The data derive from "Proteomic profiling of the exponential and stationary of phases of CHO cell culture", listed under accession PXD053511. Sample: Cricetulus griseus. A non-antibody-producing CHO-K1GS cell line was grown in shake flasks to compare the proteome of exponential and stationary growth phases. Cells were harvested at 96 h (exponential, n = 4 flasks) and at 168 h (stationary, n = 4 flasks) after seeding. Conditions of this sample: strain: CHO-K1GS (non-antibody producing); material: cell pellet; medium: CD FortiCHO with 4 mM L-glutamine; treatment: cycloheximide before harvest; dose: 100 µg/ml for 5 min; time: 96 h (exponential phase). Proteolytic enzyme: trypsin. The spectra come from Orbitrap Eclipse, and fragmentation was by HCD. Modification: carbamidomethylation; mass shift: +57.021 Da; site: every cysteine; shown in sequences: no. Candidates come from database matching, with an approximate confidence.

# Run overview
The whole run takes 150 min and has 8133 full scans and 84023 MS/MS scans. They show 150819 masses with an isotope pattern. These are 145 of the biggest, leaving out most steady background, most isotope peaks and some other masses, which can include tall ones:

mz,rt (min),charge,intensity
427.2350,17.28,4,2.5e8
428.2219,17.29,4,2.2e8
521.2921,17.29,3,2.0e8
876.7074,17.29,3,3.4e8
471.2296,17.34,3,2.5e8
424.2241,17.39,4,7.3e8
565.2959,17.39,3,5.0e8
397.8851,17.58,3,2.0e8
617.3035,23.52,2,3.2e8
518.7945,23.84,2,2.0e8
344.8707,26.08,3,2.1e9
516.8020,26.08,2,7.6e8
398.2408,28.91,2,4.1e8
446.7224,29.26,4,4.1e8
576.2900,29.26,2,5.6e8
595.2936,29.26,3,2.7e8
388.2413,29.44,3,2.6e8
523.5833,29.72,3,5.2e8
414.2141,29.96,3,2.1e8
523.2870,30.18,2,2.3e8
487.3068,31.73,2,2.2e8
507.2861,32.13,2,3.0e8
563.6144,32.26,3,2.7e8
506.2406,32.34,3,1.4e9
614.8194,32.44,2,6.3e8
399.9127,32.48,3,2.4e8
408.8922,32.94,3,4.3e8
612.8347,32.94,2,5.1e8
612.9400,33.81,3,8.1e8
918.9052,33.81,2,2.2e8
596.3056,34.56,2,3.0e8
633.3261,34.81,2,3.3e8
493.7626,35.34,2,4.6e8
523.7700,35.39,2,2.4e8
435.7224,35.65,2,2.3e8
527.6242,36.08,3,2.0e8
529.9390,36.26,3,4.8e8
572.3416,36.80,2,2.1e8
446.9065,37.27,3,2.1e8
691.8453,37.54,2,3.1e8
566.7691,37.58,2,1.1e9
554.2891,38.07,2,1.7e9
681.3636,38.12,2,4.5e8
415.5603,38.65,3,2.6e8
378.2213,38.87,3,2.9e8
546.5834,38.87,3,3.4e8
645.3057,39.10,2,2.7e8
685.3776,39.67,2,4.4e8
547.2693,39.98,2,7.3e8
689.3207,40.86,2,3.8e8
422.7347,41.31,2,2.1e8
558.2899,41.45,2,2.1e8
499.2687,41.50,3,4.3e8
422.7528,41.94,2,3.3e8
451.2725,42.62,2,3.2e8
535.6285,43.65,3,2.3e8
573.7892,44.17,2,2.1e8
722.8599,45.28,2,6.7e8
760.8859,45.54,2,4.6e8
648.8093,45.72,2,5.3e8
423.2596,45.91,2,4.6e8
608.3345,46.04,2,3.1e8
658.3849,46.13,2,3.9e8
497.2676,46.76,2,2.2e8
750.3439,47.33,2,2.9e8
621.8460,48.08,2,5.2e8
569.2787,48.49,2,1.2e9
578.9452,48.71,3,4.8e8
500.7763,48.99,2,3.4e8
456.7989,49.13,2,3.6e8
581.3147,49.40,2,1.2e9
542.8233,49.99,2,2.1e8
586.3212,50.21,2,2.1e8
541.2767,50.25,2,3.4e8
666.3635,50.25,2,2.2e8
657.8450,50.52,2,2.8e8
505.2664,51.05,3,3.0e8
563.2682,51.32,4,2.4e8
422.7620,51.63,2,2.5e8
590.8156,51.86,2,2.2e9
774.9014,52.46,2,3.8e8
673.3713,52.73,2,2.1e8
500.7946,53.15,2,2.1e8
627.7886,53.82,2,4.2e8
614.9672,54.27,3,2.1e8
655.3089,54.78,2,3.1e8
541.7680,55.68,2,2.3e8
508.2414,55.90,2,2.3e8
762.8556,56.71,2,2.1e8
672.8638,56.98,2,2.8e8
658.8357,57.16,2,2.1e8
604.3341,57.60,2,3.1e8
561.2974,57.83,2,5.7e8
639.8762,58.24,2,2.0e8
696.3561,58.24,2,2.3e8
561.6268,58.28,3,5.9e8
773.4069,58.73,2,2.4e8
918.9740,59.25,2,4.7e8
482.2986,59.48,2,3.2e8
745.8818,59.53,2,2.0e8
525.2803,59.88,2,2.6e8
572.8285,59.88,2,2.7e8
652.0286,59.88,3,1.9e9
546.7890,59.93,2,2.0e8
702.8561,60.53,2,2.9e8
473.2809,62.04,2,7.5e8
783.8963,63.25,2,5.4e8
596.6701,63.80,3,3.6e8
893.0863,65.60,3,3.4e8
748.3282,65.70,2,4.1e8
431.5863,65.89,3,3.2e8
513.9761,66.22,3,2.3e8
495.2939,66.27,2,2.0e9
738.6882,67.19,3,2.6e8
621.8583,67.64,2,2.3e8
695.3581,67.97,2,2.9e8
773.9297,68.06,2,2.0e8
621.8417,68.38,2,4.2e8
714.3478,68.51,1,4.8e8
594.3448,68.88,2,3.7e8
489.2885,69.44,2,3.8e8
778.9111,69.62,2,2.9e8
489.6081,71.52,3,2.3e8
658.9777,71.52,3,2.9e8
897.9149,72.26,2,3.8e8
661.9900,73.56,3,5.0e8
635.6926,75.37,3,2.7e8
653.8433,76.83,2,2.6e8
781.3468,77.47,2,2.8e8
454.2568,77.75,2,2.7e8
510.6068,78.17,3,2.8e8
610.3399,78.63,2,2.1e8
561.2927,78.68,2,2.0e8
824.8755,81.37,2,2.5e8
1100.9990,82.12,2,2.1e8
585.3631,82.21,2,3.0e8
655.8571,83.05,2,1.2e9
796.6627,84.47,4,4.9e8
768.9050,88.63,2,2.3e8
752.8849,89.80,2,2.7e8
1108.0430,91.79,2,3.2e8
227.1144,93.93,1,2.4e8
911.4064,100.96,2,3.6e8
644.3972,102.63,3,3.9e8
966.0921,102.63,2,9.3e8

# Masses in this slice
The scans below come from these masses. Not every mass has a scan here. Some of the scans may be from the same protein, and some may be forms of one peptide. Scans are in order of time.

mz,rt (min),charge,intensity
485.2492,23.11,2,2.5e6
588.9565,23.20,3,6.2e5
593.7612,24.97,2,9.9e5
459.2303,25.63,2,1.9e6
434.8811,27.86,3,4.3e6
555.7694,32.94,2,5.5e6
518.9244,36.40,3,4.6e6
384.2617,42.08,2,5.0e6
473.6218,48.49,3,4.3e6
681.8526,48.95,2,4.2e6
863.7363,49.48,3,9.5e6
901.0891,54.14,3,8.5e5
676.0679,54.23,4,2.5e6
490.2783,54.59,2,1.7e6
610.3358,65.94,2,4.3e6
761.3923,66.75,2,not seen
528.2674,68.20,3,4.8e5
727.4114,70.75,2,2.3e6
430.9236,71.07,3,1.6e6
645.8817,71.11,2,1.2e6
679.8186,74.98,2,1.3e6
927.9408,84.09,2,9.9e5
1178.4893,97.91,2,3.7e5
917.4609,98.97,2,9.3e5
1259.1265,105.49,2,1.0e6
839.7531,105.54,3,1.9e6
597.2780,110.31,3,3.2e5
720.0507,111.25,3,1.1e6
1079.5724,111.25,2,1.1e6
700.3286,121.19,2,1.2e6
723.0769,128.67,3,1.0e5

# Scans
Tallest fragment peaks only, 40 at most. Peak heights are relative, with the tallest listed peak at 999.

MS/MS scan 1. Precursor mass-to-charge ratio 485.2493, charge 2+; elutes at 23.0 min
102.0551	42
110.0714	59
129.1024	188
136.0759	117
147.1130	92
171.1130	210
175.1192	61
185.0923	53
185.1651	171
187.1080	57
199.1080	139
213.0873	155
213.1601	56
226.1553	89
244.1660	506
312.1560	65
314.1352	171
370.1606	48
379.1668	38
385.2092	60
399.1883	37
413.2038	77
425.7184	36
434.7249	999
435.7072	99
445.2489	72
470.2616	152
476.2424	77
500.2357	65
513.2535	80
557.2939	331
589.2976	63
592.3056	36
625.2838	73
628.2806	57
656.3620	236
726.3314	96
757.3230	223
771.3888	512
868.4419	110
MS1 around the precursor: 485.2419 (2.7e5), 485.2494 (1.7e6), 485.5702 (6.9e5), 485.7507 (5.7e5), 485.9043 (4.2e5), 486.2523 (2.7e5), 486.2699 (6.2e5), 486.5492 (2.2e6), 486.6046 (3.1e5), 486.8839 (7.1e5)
Candidate: TPDVSPEPK - 99%
Source protein: 26S proteasome non-ATPase regulatory subunit 1 (LOC100760261, A0A8C2MWM2)
Ion assignments: 434.7249: y8++; 771.3888: y7; 244.1660: y2; 557.2939: y5; 656.3620: y6; 171.1130: a2; 129.1024: y1-H2O; 314.1352: b3; 213.0873: PD internal; 470.2616: y4; 199.1080: b2; 868.4419: y8; 726.3314: b7; 147.1130: y1; 226.1553: y2-H2O; 476.2424: precursor-H2O++; 413.2038: b4; 625.2838: PDVSPE internal; 312.1560: PDV internal; 500.2357: b5; 385.2092: a4; 187.1080: VS internal; 185.0923: SP internal; 102.0551: Imm-E; 399.1883: PDVS internal; 425.7184: y8-H2O++

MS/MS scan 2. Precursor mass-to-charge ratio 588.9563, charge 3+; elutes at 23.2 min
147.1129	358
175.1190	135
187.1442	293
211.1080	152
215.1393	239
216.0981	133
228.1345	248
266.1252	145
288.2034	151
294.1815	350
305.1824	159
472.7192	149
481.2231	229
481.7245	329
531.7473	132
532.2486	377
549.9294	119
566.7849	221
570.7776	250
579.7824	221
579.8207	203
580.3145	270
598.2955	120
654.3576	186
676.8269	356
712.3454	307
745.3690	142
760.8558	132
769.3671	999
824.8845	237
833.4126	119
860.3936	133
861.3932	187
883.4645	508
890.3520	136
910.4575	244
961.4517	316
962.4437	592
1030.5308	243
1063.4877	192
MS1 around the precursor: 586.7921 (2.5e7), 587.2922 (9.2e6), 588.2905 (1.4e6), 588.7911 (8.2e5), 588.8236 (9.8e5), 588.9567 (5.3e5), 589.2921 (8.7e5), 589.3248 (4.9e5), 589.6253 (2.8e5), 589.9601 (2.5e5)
Candidate: VQNAGYSVSRPEGDTGK - 90%
Source protein: Beta-1,4-galactosyltransferase (B4galt5, Q80WN6)
Ion assignments: 769.3671: y15++; 147.1129: y1; 676.8269: y13++; 712.3454: y14++; 228.1345: b2; 824.8845: y16-NH3++; 566.7849: y11++; 305.1824: y3; 211.1080: b2-NH3; 760.8558: y15-NH3++

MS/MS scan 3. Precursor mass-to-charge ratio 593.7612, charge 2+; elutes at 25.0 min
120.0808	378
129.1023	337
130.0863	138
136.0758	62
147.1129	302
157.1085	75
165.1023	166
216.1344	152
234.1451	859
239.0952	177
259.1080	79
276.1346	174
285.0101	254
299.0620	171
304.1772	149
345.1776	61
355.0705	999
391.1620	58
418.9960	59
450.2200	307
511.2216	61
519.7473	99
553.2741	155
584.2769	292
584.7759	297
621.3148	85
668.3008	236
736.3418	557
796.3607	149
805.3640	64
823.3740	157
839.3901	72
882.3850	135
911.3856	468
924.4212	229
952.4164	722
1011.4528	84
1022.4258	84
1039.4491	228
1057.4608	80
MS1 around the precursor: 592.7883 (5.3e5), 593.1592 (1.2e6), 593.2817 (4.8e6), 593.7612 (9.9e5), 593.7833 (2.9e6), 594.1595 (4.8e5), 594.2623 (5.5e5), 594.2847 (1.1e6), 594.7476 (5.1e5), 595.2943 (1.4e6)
Candidate: FQDQN[Deamidated]GGYTR - 99%
Source protein: Large ribosomal subunit protein bL17m (Mrpl17, G3IDE2)
Ion assignments: 911.3856: y8; 120.0808: Imm-F; 668.3008: y6; 1039.4491: y9; 276.1346: b2; 553.2741: y5; 796.3607: y7; 1022.4258: y9-NH3; 259.1080: b2-NH3; 157.1085: y1-H2O; 136.0758: Imm-Y; 511.2216: y9-H2O++; 391.1620: b3

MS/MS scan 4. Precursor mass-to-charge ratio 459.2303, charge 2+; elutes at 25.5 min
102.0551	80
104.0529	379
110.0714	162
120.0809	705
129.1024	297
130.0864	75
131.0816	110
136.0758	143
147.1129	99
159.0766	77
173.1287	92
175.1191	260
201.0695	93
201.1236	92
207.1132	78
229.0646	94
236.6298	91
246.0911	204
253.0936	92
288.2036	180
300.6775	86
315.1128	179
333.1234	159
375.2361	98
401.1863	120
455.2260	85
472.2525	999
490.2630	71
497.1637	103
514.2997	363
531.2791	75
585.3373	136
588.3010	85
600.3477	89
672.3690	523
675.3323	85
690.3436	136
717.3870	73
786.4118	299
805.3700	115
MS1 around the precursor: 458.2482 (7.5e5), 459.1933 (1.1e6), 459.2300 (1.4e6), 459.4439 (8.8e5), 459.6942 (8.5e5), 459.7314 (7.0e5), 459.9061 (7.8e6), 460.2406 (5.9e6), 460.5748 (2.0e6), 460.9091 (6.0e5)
Candidate: MNSLPAER - 99%
Source protein: Glycylpeptide N-tetradecanoyltransferase (Nmt1, A0A8C2MNF6)
Ion assignments: 472.2525: y4; 672.3690: y6; 104.0529: Imm-M; 786.4118: y7; 175.1191: y1; 246.0911: b2; 315.1128: b3-H2O; 333.1234: b3; 585.3373: y5; 229.0646: b2-NH3; 173.1287: SL-CO internal; 201.1236: SL internal; 236.6298: y4++; 455.2260: y4-NH3; 102.0551: Imm-E

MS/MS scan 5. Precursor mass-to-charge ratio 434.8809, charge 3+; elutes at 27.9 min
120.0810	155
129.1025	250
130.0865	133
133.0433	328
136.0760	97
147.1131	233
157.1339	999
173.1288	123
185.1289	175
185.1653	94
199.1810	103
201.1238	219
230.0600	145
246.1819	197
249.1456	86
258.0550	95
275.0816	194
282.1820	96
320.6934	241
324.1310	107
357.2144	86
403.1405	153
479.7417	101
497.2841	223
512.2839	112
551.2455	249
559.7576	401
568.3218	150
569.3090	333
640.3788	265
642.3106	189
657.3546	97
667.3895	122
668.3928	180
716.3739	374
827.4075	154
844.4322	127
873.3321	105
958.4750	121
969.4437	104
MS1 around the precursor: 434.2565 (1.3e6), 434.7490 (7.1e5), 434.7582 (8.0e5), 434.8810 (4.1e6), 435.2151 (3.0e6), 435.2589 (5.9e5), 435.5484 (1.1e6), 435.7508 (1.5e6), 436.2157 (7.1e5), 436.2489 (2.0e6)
Candidate: ALCNQFGHEVK - 99%
Source protein: 5'-3' exoribonuclease (Xrn2, A0A9J7JRX3)
Ion assignments: 157.1339: a2; 559.7576: y9++; 716.3739: y6; 569.3090: y5; 133.0433: Imm-C(cam); 129.1025: y1-H2O; 551.2455: y9-NH3++; 147.1131: y1; 246.1819: y2; 275.0816: CN internal; 185.1289: b2; 120.0810: Imm-F; 827.4075: y7-NH3; 403.1405: CNQ internal; 130.0865: y1-NH3; 844.4322: y7; 958.4750: y8; 512.2839: y4; 324.1310: GHE internal; 479.7417: y8++; 357.2144: y3-H2O

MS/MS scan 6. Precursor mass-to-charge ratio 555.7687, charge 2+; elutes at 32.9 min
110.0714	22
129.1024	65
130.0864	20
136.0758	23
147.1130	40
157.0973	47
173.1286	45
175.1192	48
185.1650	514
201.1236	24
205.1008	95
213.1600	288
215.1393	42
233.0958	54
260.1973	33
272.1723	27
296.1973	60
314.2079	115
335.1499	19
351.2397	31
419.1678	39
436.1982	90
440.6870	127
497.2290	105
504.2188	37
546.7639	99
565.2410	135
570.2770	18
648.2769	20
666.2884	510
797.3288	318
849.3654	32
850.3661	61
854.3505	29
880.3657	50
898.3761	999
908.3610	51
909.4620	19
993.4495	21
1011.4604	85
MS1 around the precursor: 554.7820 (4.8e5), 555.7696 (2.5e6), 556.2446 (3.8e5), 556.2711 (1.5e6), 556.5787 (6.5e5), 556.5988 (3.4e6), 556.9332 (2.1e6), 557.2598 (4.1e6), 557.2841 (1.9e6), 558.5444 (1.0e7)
Candidate: VLTMTETCR - 99%
Source protein: 26S proteasome non-ATPase regulatory subunit 1 (LOC100760261, A0A8C2MWM2)
Ion assignments: 898.3761: y7; 185.1650: a2; 666.2884: y5; 797.3288: y6; 213.1600: b2; 565.2410: y4; 440.6870: y7-H2O++; 314.2079: b3; 497.2290: y8-H2O++; 546.7639: precursor-H2O++; 205.1008: TM-CO internal; 436.1982: y3; 1011.4604: y8; 296.1973: b3-H2O; 233.0958: TM internal; 880.3657: y7-H2O; 175.1192: y1; 215.1393: LT internal; 419.1678: y3-NH3; 993.4495: y8-H2O; 648.2769: y5-H2O; 335.1499: y2

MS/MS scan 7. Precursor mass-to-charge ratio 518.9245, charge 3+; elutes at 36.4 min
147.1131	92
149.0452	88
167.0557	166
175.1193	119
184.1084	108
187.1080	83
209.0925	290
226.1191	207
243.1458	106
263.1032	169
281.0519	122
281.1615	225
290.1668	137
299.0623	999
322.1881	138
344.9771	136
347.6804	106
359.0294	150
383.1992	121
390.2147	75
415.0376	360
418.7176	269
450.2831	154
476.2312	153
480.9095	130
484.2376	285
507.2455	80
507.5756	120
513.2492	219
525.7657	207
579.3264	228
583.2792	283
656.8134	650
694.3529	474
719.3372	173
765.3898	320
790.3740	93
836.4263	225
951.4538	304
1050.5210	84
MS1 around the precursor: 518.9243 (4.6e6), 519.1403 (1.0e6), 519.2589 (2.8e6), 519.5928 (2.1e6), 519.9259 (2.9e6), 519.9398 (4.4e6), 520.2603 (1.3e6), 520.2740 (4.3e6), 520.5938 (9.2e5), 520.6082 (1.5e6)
Candidate: NKFDVDAADEKFR - 99%
Source protein: 5'-3' exoribonuclease (Xrn2, A0A9J7JRX3)
Ion assignments: 656.8134: y11++; 694.3529: y5; 765.3898: y6; 951.4538: y8; 583.2792: y10++; 418.7176: y7++; 579.3264: y4; 281.1615: y4-H2O++; 836.4263: y7; 513.2492: precursor-NH3+++; 525.7657: y9++; 226.1191: b2-NH3; 719.3372: b6; 263.1032: FD internal; 450.2831: y3; 476.2312: y8++; 322.1881: y2; 290.1668: y4++; 480.9095: y12+++; 383.1992: y6++; 175.1193: y1; 243.1458: b2; 347.6804: y5++; 790.3740: b7; 1050.5210: y9; 390.2147: b3

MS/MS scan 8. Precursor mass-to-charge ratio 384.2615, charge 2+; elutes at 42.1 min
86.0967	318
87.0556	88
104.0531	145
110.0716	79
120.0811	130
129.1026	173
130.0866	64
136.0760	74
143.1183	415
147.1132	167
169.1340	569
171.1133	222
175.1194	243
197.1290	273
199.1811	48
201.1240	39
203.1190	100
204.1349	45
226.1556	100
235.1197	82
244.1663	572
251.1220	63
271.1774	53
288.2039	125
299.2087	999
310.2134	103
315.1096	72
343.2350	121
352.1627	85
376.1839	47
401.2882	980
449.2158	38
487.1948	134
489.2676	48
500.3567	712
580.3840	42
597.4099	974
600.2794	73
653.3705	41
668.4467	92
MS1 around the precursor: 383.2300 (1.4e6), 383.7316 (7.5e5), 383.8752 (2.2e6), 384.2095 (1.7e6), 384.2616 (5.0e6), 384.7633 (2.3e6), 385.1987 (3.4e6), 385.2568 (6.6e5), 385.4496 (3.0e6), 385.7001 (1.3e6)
Candidate: VAPVLIR - 99%
Source protein: Glycylpeptide N-tetradecanoyltransferase (Nmt1, A0A8C2MNF6)
Ion assignments: 299.2087: y5++; 401.2882: y3; 597.4099: y5; 500.3567: y4; 169.1340: PV-CO internal; 143.1183: a2; 86.0967: Imm-L/I; 197.1290: PV internal; 175.1194: y1; 171.1133: b2; 288.2039: y2; 310.2134: PVL internal; 668.4467: y6; 271.1774: y2-NH3; 580.3840: y5-NH3

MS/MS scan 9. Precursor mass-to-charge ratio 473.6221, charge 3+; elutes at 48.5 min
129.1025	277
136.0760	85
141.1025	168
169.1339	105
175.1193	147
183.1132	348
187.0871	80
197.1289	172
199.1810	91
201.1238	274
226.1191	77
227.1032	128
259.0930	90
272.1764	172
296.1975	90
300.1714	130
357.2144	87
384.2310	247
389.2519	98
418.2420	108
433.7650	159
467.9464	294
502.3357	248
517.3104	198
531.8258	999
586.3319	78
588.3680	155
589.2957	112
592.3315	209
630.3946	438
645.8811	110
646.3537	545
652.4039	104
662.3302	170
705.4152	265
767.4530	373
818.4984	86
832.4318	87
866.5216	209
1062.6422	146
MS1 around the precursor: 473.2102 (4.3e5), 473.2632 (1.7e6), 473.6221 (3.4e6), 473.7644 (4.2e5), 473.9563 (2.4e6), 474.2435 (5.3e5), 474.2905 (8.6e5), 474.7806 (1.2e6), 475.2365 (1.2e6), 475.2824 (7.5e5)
Candidate: KDIPVVHQLLTR - 99%
Source protein: Glycylpeptide N-tetradecanoyltransferase (Nmt1, A0A8C2MNF6)
Ion assignments: 531.8258: y9++; 630.3946: y5; 767.4530: y6; 467.9464: precursor-NH3+++; 502.3357: y4; 384.2310: y6++; 866.5216: y7; 197.1289: PV internal; 433.7650: y7++; 588.3680: y10++; 175.1193: y1; 1062.6422: y9; 227.1032: b2-NH3; 645.8811: y11++; 169.1339: PV-CO internal; 652.4039: b6; 389.2519: y3; 296.1975: PVV internal; 357.2144: b3; 226.1191: b2-H2O

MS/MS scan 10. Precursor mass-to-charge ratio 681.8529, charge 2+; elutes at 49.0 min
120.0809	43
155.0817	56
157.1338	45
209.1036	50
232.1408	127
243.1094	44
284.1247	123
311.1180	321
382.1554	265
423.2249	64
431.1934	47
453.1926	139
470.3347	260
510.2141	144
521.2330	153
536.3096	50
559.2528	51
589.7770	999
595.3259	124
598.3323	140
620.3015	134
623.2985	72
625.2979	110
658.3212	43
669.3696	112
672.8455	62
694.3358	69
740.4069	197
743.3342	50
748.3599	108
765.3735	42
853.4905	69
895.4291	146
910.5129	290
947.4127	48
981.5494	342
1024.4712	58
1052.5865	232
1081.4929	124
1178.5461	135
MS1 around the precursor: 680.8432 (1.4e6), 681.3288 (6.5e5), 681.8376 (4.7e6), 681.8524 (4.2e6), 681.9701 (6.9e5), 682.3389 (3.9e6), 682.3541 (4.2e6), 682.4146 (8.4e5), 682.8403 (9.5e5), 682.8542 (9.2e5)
Candidate: [Acetyl]-MHAAGLAAPAGTPR - 99%
Source protein: Protein YIF1 (LOC113837214, A0A9J7GJX3)
Ion assignments: 981.5494: y11; 311.1180: b2; 910.5129: y10; 382.1554: b3; 1052.5865: y12; 740.4069: y8; 510.2141: b5; 598.3323: y6; 453.1926: b4; 595.3259: y13++; 669.3696: y7; 623.2985: b6; 853.4905: y9; 694.3358: b7; 672.8455: precursor-H2O++; 209.1036: HA internal; 765.3735: b8

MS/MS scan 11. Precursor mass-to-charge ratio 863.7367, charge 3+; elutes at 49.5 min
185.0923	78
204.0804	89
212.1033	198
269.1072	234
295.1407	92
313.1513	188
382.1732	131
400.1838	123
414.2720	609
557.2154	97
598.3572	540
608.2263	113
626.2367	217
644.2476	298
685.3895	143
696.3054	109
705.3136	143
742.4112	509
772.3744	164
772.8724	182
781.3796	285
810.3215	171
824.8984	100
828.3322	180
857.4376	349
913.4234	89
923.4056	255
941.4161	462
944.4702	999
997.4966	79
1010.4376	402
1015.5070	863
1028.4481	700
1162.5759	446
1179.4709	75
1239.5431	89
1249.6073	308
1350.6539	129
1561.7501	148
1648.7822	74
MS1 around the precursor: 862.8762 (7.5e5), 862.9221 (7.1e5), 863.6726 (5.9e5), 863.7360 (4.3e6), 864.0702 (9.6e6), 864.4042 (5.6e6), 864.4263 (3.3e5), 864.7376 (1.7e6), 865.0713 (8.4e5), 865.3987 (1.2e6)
Candidate: MHSNSSPSISPNTSFASDGSPSPGIK - 99%
Source protein: 5'-3' exoribonuclease (Xrn2, A0A9J7JRX3)
Ion assignments: 944.4702: y10; 1015.5070: y11; 1028.4481: b10; 414.2720: y4; 598.3572: y6; 742.4112: y8; 941.4161: b9; 1162.5759: y12; 1010.4376: b10-H2O; 857.4376: y9; 1249.6073: y13; 644.2476: b6; 781.3796: y16++; 923.4056: b9-H2O; 269.1072: b2; 626.2367: b6-H2O; 212.1033: PN internal; 313.1513: PNT internal; 772.8724: y16-NH3++; 828.3322: b8; 810.3215: b8-H2O; 772.3744: y16-H2O++; 1561.7501: y16; 705.3136: b14-H2O++; 685.3895: y7; 1350.6539: y14; 400.1838: SPNT internal; 824.8984: y17++; 557.2154: b5; 295.1407: PNT-H2O internal; 913.4234: a9; 1239.5431: b12; 997.4966: y11-H2O; 185.0923: SP internal; 1648.7822: y17

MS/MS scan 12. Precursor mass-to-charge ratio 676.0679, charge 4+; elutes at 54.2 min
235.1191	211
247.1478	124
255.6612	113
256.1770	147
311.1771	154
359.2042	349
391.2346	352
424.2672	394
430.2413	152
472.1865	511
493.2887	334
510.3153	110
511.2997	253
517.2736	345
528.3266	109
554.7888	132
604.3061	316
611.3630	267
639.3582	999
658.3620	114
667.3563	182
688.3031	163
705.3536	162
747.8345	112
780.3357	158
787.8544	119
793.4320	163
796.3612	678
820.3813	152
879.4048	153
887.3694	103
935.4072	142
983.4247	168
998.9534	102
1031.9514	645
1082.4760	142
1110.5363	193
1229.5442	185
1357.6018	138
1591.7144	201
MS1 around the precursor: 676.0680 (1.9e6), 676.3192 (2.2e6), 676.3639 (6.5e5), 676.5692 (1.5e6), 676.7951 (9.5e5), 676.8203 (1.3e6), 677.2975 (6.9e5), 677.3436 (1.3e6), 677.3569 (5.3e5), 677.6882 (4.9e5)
Candidate: RVPASQPGMADPHQFFDDTSSAPSR - 99%
Source protein: Protein YIF1 (LOC113837214, A0A9J7GJX3)
Ion assignments: 639.3582: b6; 796.3612: y14++; 1031.9514: y19++; 472.1865: PGMAD internal; 424.2672: b4; 359.2042: y3; 517.2736: y5; 493.2887: b5-H2O; 604.3061: y6; 611.3630: a6; 511.2997: b5; 235.1191: PH internal; 1591.7144: y14; 1110.5363: b11; 1229.5442: y11; 983.4247: y18++; 793.4320: b8; 688.3031: y19+++; 705.3536: y7; 311.1771: b6-H2O++; 430.2413: y4; 820.3813: y8; 256.1770: b2; 1082.4760: y10; 935.4072: y9; 1357.6018: y12; 247.1478: b5-H2O++; 787.8544: y14-NH3++; 747.8345: y13++; 998.9534: b18++

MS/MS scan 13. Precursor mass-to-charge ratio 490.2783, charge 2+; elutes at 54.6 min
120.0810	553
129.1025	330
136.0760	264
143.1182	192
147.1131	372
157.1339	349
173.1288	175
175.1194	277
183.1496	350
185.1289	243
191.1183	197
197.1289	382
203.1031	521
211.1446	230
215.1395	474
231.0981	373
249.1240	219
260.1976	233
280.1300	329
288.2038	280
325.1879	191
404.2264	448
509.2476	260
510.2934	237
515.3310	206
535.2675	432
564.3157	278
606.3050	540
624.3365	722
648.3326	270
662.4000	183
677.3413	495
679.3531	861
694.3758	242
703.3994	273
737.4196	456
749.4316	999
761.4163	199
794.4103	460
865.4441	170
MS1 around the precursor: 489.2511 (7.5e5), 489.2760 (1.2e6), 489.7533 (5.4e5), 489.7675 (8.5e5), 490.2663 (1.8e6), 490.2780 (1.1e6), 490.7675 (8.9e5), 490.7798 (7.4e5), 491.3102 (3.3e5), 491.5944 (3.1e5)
Candidate: ELINSYLK - 99%
Source protein: a variant or close relative of Glycylpeptide N-tetradecanoyltransferase (Nmt1, A0A8C2MNF6)
Ion assignments: 624.3365: y5; 215.1395: a2; 737.4196: y6; 147.1131: y1; 129.1025: y1-H2O; 136.0760: Imm-Y; 510.2934: y4; 260.1976: y2

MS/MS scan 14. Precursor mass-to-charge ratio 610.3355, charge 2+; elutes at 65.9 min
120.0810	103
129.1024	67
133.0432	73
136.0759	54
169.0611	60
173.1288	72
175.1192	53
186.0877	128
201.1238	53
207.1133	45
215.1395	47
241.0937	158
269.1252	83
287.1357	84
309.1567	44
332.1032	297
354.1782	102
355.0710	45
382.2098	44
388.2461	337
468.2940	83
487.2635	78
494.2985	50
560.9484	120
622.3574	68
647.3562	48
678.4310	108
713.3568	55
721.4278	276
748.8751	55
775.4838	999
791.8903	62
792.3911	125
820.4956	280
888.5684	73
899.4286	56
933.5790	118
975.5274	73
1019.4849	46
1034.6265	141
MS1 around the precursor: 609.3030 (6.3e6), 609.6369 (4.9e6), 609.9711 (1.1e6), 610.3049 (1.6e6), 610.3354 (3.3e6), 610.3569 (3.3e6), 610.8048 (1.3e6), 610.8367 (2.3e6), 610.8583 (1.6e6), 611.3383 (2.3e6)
Candidate: GNCLPPLPVPR - 99%
Source protein: Large ribosomal subunit protein bL17m (Mrpl17, G3IDE2)
Ion assignments: 775.4838: y7; 388.2461: y7++; 332.1032: b3; 678.4310: y6; 468.2940: y4; 888.5684: y8; 133.0432: Imm-C(cam); 175.1192: y1
Looks chimeric with: GQTLVVQFTVK/2 at m/z 610.36, with 186.0877: b2; 287.1357: b3; 494.2985: y4; 622.3574: y5; 721.4278: y6; 820.4956: y7; 933.5790: y8; 1034.6265: y9

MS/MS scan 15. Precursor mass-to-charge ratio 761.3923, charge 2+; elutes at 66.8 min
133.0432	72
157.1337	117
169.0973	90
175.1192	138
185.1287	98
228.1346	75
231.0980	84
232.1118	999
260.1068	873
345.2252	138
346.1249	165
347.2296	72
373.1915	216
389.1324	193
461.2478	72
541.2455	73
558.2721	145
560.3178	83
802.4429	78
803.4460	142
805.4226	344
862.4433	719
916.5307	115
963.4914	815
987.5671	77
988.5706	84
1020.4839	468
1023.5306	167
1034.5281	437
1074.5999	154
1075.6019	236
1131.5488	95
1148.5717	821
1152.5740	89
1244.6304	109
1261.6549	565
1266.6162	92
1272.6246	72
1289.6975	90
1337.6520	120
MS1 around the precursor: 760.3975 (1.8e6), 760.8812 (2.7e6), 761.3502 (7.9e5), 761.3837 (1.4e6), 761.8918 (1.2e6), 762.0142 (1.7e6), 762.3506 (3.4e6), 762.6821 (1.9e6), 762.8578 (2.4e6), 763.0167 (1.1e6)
Candidate: unidentified
Several fragments fit a peptide of similar m/z: CVINATGPFTDAVR/2 at m/z 760.88, with 175.1192: y1; 260.1068: b2; 345.2252: y3; 373.1915: b3; 558.2721: b5; 805.4226: y7; 862.4433: y8; 963.4914: y9; 1034.5281: y10; 1148.5717: y11; 1261.6549: y12

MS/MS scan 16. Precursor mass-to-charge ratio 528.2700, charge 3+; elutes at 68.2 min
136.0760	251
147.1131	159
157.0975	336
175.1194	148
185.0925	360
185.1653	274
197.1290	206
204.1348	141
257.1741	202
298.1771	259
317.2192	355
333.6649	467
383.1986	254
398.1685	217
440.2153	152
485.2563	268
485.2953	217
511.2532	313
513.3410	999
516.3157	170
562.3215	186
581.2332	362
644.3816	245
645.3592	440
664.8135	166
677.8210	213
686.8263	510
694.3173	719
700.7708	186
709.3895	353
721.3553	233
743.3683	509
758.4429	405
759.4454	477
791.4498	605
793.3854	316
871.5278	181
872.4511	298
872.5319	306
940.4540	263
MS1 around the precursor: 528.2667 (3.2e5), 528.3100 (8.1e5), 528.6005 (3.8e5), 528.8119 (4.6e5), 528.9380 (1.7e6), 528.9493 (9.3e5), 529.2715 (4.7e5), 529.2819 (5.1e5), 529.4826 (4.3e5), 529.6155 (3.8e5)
Candidate: unassigned
Several fragments fit a peptide of similar m/z: AEEHNIVFMPVIGK/3 at m/z 528.62, with 147.1131: y1; 204.1348: y2; 317.2192: y3; 513.3410: y5; 581.2332: b5; 644.3816: y6; 694.3173: b6; 791.4498: y7; 793.3854: b7; 940.4540: b8

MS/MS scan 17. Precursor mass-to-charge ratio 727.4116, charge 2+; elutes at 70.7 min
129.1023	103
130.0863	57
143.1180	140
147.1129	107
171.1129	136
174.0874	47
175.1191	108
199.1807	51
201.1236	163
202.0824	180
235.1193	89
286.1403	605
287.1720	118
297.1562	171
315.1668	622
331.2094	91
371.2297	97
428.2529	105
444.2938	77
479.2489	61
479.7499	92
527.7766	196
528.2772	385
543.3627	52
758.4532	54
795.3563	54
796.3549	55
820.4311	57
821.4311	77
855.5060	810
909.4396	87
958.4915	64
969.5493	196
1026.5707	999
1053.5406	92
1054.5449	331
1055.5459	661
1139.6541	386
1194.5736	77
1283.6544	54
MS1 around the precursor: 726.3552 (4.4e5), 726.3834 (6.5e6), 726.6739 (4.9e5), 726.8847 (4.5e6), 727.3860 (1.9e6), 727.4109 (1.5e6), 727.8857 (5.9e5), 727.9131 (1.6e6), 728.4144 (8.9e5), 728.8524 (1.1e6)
Candidate: NSLIGNPSQVLGVR - 99%
Source protein: Kinetochore protein SPC25 (Spc25, G3GU82)
Ion assignments: 1026.5707: y10; 855.5060: y8; 315.1668: b3; 1139.6541: y11; 969.5493: y9; 202.0824: b2; 297.1562: b3-H2O; 201.1236: SL internal; 143.1180: IG-CO internal; 171.1129: IG internal; 287.1720: a3; 175.1191: y1; 428.2529: b4; 371.2297: SLIG internal; 331.2094: y3; 444.2938: y4; 758.4532: y7; 543.3627: y5; 174.0874: a2

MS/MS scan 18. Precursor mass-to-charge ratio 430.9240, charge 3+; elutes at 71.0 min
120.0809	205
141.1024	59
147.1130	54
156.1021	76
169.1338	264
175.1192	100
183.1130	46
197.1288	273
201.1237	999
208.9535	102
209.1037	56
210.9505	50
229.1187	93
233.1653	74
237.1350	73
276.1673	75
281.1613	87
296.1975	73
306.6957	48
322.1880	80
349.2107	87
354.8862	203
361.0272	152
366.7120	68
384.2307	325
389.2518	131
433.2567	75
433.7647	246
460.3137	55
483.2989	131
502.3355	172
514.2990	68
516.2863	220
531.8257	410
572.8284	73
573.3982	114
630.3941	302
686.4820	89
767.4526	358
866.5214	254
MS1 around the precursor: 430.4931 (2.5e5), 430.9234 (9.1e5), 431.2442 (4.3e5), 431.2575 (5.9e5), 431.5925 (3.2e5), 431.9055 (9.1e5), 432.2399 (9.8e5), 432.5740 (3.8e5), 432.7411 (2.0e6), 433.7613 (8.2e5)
Against scan 9, this peptide measures about 128.09 Da lighter. The peaks in common include that scan's y3, y4, y5, y6, y6++, y7, y7++ and y9++. Moved by the same mass: that scan's b3 to 229.1187 (b2 here).
Candidate: DIPVVHQLLTR - 99%
Source protein: Glycylpeptide N-tetradecanoyltransferase (Nmt1, A0A8C2MNF6)
Ion assignments: 201.1237: a2; 531.8257: y9++; 767.4526: y6; 384.2307: y6++; 630.3941: y5; 197.1288: PV internal; 169.1338: PV-CO internal; 866.5214: y7; 433.7647: y7++; 354.8862: y9+++; 502.3355: y4; 483.2989: y8++; 389.2518: y3; 175.1192: y1; 229.1187: b2; 276.1673: y2; 433.2567: PVVH internal; 237.1350: VH internal; 296.1975: PVV internal; 306.6957: y5-H2O++

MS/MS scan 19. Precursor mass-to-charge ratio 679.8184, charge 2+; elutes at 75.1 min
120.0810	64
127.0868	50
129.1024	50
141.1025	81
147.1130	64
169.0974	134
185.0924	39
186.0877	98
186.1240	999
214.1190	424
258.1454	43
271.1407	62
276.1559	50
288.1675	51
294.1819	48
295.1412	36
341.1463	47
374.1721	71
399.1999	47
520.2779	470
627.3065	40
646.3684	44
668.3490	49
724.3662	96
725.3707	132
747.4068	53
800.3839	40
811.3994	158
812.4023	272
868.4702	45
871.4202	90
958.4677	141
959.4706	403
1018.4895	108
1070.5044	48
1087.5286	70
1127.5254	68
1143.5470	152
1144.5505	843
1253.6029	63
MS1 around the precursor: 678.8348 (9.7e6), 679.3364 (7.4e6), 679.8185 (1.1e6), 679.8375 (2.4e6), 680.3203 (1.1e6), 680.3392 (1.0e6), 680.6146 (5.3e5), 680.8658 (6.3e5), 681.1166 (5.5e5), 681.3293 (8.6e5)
Candidate: DPQFAEDYVFK - 90%
Source protein: 5'-3' exoribonuclease (Xrn2, A0A9J7JRX3)
Ion assignments: 1018.4895: y8; 871.4202: y7; 147.1130: y1; 120.0810: Imm-F; 129.1024: y1-H2O; 294.1819: y2; 341.1463: b3; 800.3839: y6; 185.0924: a2
Looks chimeric with: NVGQFSGFPFEK/2 at m/z 678.83, with 214.1190: b2; 271.1407: b3; 276.1559: y2; 399.1999: b4; 520.2779: y4; 724.3662: y6; 811.3994: y7; 958.4677: y8; 1143.5470: y10

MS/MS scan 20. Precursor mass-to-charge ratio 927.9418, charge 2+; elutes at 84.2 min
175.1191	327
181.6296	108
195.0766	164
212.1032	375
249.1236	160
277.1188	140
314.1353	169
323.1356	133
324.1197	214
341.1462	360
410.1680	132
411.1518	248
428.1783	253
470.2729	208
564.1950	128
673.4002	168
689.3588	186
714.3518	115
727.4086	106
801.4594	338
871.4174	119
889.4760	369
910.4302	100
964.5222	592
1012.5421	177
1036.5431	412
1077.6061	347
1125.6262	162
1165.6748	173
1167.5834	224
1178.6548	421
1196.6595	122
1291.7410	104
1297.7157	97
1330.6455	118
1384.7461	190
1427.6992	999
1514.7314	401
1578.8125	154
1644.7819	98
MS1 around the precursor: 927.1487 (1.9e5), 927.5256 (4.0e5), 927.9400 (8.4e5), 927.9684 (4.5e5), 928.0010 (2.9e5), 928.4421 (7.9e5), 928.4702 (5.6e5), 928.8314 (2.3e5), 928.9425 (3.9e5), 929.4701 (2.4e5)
Candidate: NPESPYMFSLSLNEAR - 99%
Source protein: Kinetochore protein SPC25 (Spc25, G3GU82)
Ion assignments: 1427.6992: y12; 1036.5431: y9; 1514.7314: y13; 212.1032: b2; 889.4760: y8; 341.1462: b3; 175.1191: y1; 428.1783: b4; 411.1518: b4-NH3; 1167.5834: y10; 324.1197: b3-NH3; 689.3588: y6; 314.1353: PES internal; 195.0766: b2-NH3; 323.1356: b3-H2O; 410.1680: b4-H2O; 1330.6455: y11; 714.3518: y12++

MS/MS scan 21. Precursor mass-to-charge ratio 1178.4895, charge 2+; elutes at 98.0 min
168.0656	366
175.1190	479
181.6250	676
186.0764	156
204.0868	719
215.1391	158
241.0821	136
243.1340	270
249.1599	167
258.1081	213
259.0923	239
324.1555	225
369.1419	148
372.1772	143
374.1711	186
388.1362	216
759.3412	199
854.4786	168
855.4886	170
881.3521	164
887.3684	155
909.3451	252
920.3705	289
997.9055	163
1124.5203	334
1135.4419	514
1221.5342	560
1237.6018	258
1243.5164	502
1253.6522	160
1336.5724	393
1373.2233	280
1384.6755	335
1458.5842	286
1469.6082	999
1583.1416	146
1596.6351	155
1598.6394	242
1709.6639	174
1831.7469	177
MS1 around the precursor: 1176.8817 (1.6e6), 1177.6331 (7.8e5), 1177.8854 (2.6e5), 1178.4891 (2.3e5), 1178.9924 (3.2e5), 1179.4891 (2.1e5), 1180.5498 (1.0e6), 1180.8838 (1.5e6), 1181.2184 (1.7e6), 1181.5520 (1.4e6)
Candidate: IEEEEQEPEPPEPFEYIDD + a sodium ion in place of a proton (+21.982 Da) (site open) - 40%; something unlisted - 60%
Source protein: 26S proteasome non-ATPase regulatory subunit 1 (LOC100760261, A0A8C2MWM2), if the peptide is right
Ion assignments: 1469.6082: y12; 1221.5342: y10; 1135.4419: b9; 1458.5842: b12; 243.1340: b2; 1598.6394: y13; 324.1555: PPE internal; 388.1362: EEE internal; 374.1711: EPF internal; 1831.7469: b15; 1709.6639: y14-NH3; 215.1391: a2; 887.3684: b7; 372.1772: b3

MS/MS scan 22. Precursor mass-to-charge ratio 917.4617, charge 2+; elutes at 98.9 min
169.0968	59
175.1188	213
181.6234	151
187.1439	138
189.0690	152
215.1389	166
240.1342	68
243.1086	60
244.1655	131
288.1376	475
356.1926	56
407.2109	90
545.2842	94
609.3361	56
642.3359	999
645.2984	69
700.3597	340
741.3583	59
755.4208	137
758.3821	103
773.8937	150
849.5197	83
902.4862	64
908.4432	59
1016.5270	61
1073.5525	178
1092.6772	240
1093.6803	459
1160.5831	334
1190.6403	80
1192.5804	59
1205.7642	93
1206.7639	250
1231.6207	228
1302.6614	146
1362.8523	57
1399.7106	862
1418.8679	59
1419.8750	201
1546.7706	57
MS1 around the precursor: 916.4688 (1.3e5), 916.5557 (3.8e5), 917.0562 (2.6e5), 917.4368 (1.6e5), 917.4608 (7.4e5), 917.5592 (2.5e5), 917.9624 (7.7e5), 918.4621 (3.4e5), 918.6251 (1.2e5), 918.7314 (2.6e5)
Candidate: MGVFPAASGNFLPPSWR - 99%
Source protein: 5'-3' exoribonuclease (Xrn2, A0A9J7JRX3)
Ion assignments: 642.3359: y5; 1399.7106: y13; 288.1376: b3; 700.3597: y13++; 1160.5831: y10; 1231.6207: y11; 175.1188: y1; 1073.5525: y9; 189.0690: b2; 773.8937: y14++; 1302.6614: y12; 755.4208: y6; 545.2842: y4; 240.1342: PAA internal; 902.4862: y7; 1016.5270: y8; 1192.5804: b12; 169.0968: PA internal; 1546.7706: y14

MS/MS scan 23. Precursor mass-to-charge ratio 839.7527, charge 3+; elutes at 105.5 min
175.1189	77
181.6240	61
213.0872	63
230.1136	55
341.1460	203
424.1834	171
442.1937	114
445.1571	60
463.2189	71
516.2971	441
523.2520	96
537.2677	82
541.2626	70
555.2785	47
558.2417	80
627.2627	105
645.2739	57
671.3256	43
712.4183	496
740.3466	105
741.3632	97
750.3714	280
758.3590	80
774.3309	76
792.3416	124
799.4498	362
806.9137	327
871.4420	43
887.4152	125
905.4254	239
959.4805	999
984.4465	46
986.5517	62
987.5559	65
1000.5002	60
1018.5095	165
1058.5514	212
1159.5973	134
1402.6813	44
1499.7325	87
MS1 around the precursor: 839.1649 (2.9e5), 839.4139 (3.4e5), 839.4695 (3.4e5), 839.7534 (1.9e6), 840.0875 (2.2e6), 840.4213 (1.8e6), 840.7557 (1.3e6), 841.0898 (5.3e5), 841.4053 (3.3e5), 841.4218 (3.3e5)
Candidate: FSLDEEAILPDQTVCSPVPMLR - 99%
Source protein: 5'-3' exoribonuclease (Xrn2, A0A9J7JRX3)
Ion assignments: 959.4805: y8; 712.4183: y6; 516.2971: y4; 799.4498: y7; 806.9137: y14++; 750.3714: y13++; 905.4254: b8; 1058.5514: y9; 341.1460: PDQ internal; 1018.5095: b9; 1159.5973: y10; 887.4152: b8-H2O; 792.3416: b7; 442.1937: PDQT internal; 741.3632: y13-H2O++; 1499.7325: y13; 175.1189: y1; 774.3309: b7-H2O; 463.2189: b4; 541.2626: PDQTV internal; 213.0872: PD internal; 1000.5002: b9-H2O; 445.1571: DEEA internal; 230.1136: QT internal; 1402.6813: y12

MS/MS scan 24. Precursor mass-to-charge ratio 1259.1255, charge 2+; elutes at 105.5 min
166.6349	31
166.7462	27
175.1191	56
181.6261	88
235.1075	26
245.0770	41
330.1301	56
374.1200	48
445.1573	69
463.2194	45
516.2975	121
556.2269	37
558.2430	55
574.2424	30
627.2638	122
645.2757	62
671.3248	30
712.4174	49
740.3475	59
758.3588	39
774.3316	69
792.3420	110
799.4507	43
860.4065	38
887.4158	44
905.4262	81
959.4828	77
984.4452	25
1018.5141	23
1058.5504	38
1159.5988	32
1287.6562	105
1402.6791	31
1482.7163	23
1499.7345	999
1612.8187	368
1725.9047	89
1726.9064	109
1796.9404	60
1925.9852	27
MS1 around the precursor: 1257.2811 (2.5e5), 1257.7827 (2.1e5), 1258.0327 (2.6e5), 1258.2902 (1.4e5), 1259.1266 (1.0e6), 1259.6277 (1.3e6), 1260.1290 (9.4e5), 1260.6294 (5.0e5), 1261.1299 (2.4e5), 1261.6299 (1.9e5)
The same neutral mass as scan 23, at another charge and at about the same time. Shared peaks include scan 23's y4, y6, y7, y8, y9, y10, y12 and y13.
Candidate: FSLDEEAILPDQTVCSPVPMLR - 99%
Source protein: 5'-3' exoribonuclease (Xrn2, A0A9J7JRX3)
Ion assignments: 1499.7345: y13; 1612.8187: y14; 516.2975: y4; 792.3420: b7; 1726.9064: y15 isotope; 1287.6562: y11; 1725.9047: y15; 905.4262: b8; 959.4828: y8; 774.3316: b7-H2O; 445.1573: DEEA internal; 1796.9404: y16; 175.1191: y1; 330.1301: EEA internal; 712.4174: y6; 374.1200: DEE internal; 463.2194: b4; 887.4158: b8-H2O; 799.4507: y7; 245.0770: DE internal; 1058.5504: y9; 1159.5988: y10; 1402.6791: y12; 1925.9852: y17; 235.1075: b2; 1018.5141: b9; 1482.7163: y13-NH3

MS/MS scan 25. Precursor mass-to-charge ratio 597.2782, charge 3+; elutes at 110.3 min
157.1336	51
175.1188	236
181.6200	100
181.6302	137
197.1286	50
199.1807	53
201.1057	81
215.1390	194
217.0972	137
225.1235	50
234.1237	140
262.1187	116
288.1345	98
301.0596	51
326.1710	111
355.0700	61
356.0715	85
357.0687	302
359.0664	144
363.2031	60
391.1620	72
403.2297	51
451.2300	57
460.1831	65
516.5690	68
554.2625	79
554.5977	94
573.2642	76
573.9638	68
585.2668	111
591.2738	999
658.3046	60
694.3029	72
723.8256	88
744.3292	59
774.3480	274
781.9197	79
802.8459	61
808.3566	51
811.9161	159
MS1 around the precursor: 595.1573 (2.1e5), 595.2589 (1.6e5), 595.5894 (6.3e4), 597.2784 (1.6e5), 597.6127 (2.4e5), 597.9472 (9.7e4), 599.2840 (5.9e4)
Candidate: ELTMASLPFPFDVER with a calcium ion in place of two protons (+37.947 Da) (unlocalised) - 40%; something unlisted - 60%
Source protein: 5'-3' exoribonuclease (Xrn2, A0A9J7JRX3), if the peptide is right
Ion assignments: 591.2738: precursor-H2O+++; 774.3480: y13++; 175.1188: y1; 215.1390: a2; 326.1710: b3-H2O; 554.5977: y14+++ isotope; 723.8256: y12++; 554.2625: y14+++; 391.1620: TMAS internal; 516.5690: y13+++; 658.3046: y11++; 403.2297: y3; 225.1235: b2-H2O

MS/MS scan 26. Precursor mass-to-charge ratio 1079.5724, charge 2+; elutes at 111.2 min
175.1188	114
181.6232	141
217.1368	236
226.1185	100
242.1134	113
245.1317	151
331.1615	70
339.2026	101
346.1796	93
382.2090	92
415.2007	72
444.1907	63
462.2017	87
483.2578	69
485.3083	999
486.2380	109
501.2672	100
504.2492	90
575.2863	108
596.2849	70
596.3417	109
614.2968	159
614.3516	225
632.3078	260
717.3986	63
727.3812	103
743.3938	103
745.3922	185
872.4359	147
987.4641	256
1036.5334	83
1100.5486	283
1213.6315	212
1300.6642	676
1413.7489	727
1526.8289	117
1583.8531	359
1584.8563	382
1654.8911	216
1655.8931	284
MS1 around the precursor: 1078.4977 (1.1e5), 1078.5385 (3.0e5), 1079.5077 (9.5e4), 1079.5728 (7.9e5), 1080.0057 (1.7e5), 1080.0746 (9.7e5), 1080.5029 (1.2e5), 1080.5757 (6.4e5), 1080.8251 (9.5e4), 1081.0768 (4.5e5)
Candidate: MITSAAGIISLLDEEEPQLK - 99%
Source protein: 26S proteasome non-ATPase regulatory subunit 1 (LOC100760261, A0A8C2MWM2)
Ion assignments: 485.3083: y4; 1413.7489: y12; 1300.6642: y11; 1584.8563: y14 isotope; 1583.8531: y14; 1655.8931: y15 isotope; 1100.5486: y9; 632.3078: b7; 987.4641: y8; 217.1368: a2; 614.3516: y5; 1654.8911: y15; 1213.6315: y10; 745.3922: b8; 614.2968: b7-H2O; 245.1317: b2; 872.4359: y7; 1526.8289: y13; 486.2380: b5-H2O; 596.3417: y5-H2O; 575.2863: b6; 727.3812: b8-H2O; 743.3938: y6; 339.2026: PQL internal; 226.1185: PQ internal; 346.1796: b3; 504.2492: b5; 415.2007: b4-H2O; 331.1615: TSAA internal; 717.3986: a8

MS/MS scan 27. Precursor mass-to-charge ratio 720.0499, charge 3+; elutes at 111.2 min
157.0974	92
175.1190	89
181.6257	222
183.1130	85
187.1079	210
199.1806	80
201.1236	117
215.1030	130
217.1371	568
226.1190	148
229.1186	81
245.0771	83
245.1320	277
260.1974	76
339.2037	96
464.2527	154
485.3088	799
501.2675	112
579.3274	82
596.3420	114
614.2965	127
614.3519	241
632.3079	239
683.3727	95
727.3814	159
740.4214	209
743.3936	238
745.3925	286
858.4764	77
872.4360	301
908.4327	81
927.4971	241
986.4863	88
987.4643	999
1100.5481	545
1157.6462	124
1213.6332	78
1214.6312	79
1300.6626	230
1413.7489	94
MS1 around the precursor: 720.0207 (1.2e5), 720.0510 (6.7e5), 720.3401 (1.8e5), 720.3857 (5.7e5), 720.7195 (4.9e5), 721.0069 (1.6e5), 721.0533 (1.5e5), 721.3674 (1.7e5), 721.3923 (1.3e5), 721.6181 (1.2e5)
The same neutral mass as scan 26, in a different charge state and at about the same time. The peaks in common include that scan's y5, y6, y7, y8, y9, y10, y11 and y12.
Candidate: MITSAAGIISLLDEEEPQLK - 99%
Source protein: 26S proteasome non-ATPase regulatory subunit 1 (LOC100760261, A0A8C2MWM2)
Ion assignments: 987.4643: y8; 485.3088: y4; 217.1371: a2; 1100.5481: y9; 872.4360: y7; 745.3925: b8; 245.1320: b2; 927.4971: b10-H2O; 614.3519: y5; 632.3079: b7; 743.3936: y6; 1300.6626: y11; 727.3814: b8-H2O; 226.1190: PQ internal; 614.2965: b7-H2O; 201.1236: IS internal; 596.3420: y5-H2O; 339.2037: PQL internal; 1413.7489: y12; 183.1130: IS-H2O internal; 245.0771: DE internal; 229.1186: LD internal; 1214.6312: y10 isotope; 1213.6332: y10; 858.4764: b9; 260.1974: y2

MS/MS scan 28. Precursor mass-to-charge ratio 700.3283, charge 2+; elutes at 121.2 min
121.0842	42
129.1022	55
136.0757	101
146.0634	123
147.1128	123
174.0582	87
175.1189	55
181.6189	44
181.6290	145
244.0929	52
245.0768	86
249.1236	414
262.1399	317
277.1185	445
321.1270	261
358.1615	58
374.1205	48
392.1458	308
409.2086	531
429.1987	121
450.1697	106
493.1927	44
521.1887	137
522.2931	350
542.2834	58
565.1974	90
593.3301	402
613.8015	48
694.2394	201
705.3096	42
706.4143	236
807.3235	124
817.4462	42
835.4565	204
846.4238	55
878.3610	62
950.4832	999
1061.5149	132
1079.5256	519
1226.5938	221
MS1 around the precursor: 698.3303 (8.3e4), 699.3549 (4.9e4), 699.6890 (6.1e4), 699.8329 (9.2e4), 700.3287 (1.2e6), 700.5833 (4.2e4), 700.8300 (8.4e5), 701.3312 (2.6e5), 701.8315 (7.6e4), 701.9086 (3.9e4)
Candidate: [Acetyl]-MFEDELALFDK - 99%
Source protein: Kinetochore protein SPC25 (Spc25, G3GU82)
Ion assignments: 950.4832: y8; 409.2086: y3; 1079.5256: y9; 277.1185: FE internal; 249.1236: FE-CO internal; 593.3301: y5; 522.2931: y4; 262.1399: y2; 392.1458: FED internal; 321.1270: b2; 706.4143: y6; 1226.5938: y10; 835.4565: y7; 694.2394: b5; 521.1887: FEDE internal; 1061.5149: y9-H2O; 807.3235: b6; 147.1128: y1; 146.0634: a1; 429.1987: DELA internal; 450.1697: b3; 565.1974: b4; 174.0582: b1; 245.0768: ED internal; 878.3610: b7; 358.1615: DEL internal; 129.1022: y1-H2O; 374.1205: EDE internal; 613.8015: y10++; 817.4462: y7-H2O

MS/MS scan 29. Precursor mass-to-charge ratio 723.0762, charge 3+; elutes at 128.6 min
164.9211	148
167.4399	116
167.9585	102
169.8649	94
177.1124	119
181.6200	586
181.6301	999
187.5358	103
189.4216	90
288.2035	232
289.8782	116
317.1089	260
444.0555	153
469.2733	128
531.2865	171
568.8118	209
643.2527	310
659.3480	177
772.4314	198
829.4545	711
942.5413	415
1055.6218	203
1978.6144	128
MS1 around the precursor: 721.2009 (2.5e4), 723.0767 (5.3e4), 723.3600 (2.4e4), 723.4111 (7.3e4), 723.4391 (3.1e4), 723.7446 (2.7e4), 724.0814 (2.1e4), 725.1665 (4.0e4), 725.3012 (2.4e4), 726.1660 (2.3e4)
Candidate: DSNLTLLNQLLLGLQQDLR - 90%
Source protein: Large ribosomal subunit protein bL17m (Mrpl17, G3IDE2)
Ion assignments: 829.4545: y7; 942.5413: y8; 317.1089: b3; 288.2035: y2; 1055.6218: y9; 772.4314: y6; 659.3480: y5; 531.2865: y4

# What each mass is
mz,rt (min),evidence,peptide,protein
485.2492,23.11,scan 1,TPDVSPEPK,26S proteasome non-ATPase regulatory subunit 1 (A0A8C2MWM2)
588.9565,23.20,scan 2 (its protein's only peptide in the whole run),VQNAGYSVSRPEGDTGK,B4galt5 (rests on one peptide)
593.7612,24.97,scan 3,FQDQN[Deamidated]GGYTR,Mrpl17
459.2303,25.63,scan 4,MNSLPAER,Nmt1
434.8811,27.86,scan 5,ALCNQFGHEVK,Xrn2
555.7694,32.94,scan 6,VLTMTETCR,26S proteasome non-ATPase regulatory subunit 1 (A0A8C2MWM2)
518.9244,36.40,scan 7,NKFDVDAADEKFR,Xrn2
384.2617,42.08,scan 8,VAPVLIR,Nmt1
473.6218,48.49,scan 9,KDIPVVHQLLTR,Nmt1
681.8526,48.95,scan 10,[Acetyl]-MHAAGLAAPAGTPR,Protein YIF1 (A0A9J7GJX3)
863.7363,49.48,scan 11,MHSNSSPSISPNTSFASDGSPSPGIK,Xrn2
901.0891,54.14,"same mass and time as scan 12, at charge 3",RVPASQPGMADPHQFFDDTSSAPSR,Protein YIF1 (A0A9J7GJX3)
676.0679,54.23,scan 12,RVPASQPGMADPHQFFDDTSSAPSR,Protein YIF1 (A0A9J7GJX3)
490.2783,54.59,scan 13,ELINSYLK,a variant or close relative of Nmt1
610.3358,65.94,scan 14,GNCLPPLPVPR,Mrpl17
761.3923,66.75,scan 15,no label,-
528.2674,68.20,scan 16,no label,-
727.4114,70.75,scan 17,NSLIGNPSQVLGVR,Spc25
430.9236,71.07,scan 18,DIPVVHQLLTR,Nmt1
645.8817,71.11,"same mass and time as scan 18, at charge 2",DIPVVHQLLTR,Nmt1
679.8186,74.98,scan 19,DPQFAEDYVFK,Xrn2
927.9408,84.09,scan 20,NPESPYMFSLSLNEAR,Spc25
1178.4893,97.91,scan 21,IEEEEQEPEPPEPFEYIDD with a sodium ion in place of a proton (+21.982 Da); the site is not settled (only a guess),"26S proteasome non-ATPase regulatory subunit 1 (A0A8C2MWM2), if the peptide is right"
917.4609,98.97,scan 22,MGVFPAASGNFLPPSWR,Xrn2
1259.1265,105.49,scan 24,FSLDEEAILPDQTVCSPVPMLR,Xrn2
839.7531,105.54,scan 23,FSLDEEAILPDQTVCSPVPMLR,Xrn2
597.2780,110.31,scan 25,"ELTMASLPFPFDVER, carrying a calcium ion in place of two protons (+37.947 Da) at an undetermined site (only a guess)","Xrn2, if the peptide is right"
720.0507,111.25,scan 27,MITSAAGIISLLDEEEPQLK,26S proteasome non-ATPase regulatory subunit 1 (A0A8C2MWM2)
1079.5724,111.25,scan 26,MITSAAGIISLLDEEEPQLK,26S proteasome non-ATPase regulatory subunit 1 (A0A8C2MWM2)
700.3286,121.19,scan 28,[Acetyl]-MFEDELALFDK,Spc25
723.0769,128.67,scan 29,DSNLTLLNQLLLGLQQDLR,Mrpl17

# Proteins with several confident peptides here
- Scans 1, 6, 26 and 27: 3 peptides of 26S proteasome non-ATPase regulatory subunit 1 (LOC100760261, A0A8C2MWM2). These scans cover residues 1-20, 311-319 and 891-899 of its 953 residues. Scan 21 may belong here too.
- Scans 3, 14 and 29: 3 peptides of Large ribosomal subunit protein bL17m (Mrpl17, G3IDE2). These scans cover residues 97-106, 128-138 and 140-158 of its 176 residues.
- Scans 4, 8, 9, 13 and 18: 5 peptides of Glycylpeptide N-tetradecanoyltransferase (Nmt1, A0A8C2MNF6) or of its close relatives.
- Scans 5, 7, 11, 19, 22, 23 and 24: 6 peptides of 5'-3' exoribonuclease (Xrn2, A0A9J7JRX3). These scans cover residues 264-274, 466-491, 521-533, 597-613, 720-741 and 755-765 of its 948 residues. Scan 25 may belong here too.
- Scans 10 and 12: 2 peptides of Protein YIF1 (LOC113837214, A0A9J7GJX3). These scans cover residues 1-14 and 23-47 of its 313 residues.
- Scans 17, 20 and 28: 3 peptides of Kinetochore protein SPC25 (Spc25, G3GU82). These scans cover residues 1-11, 22-35 and 167-182 of its 226 residues.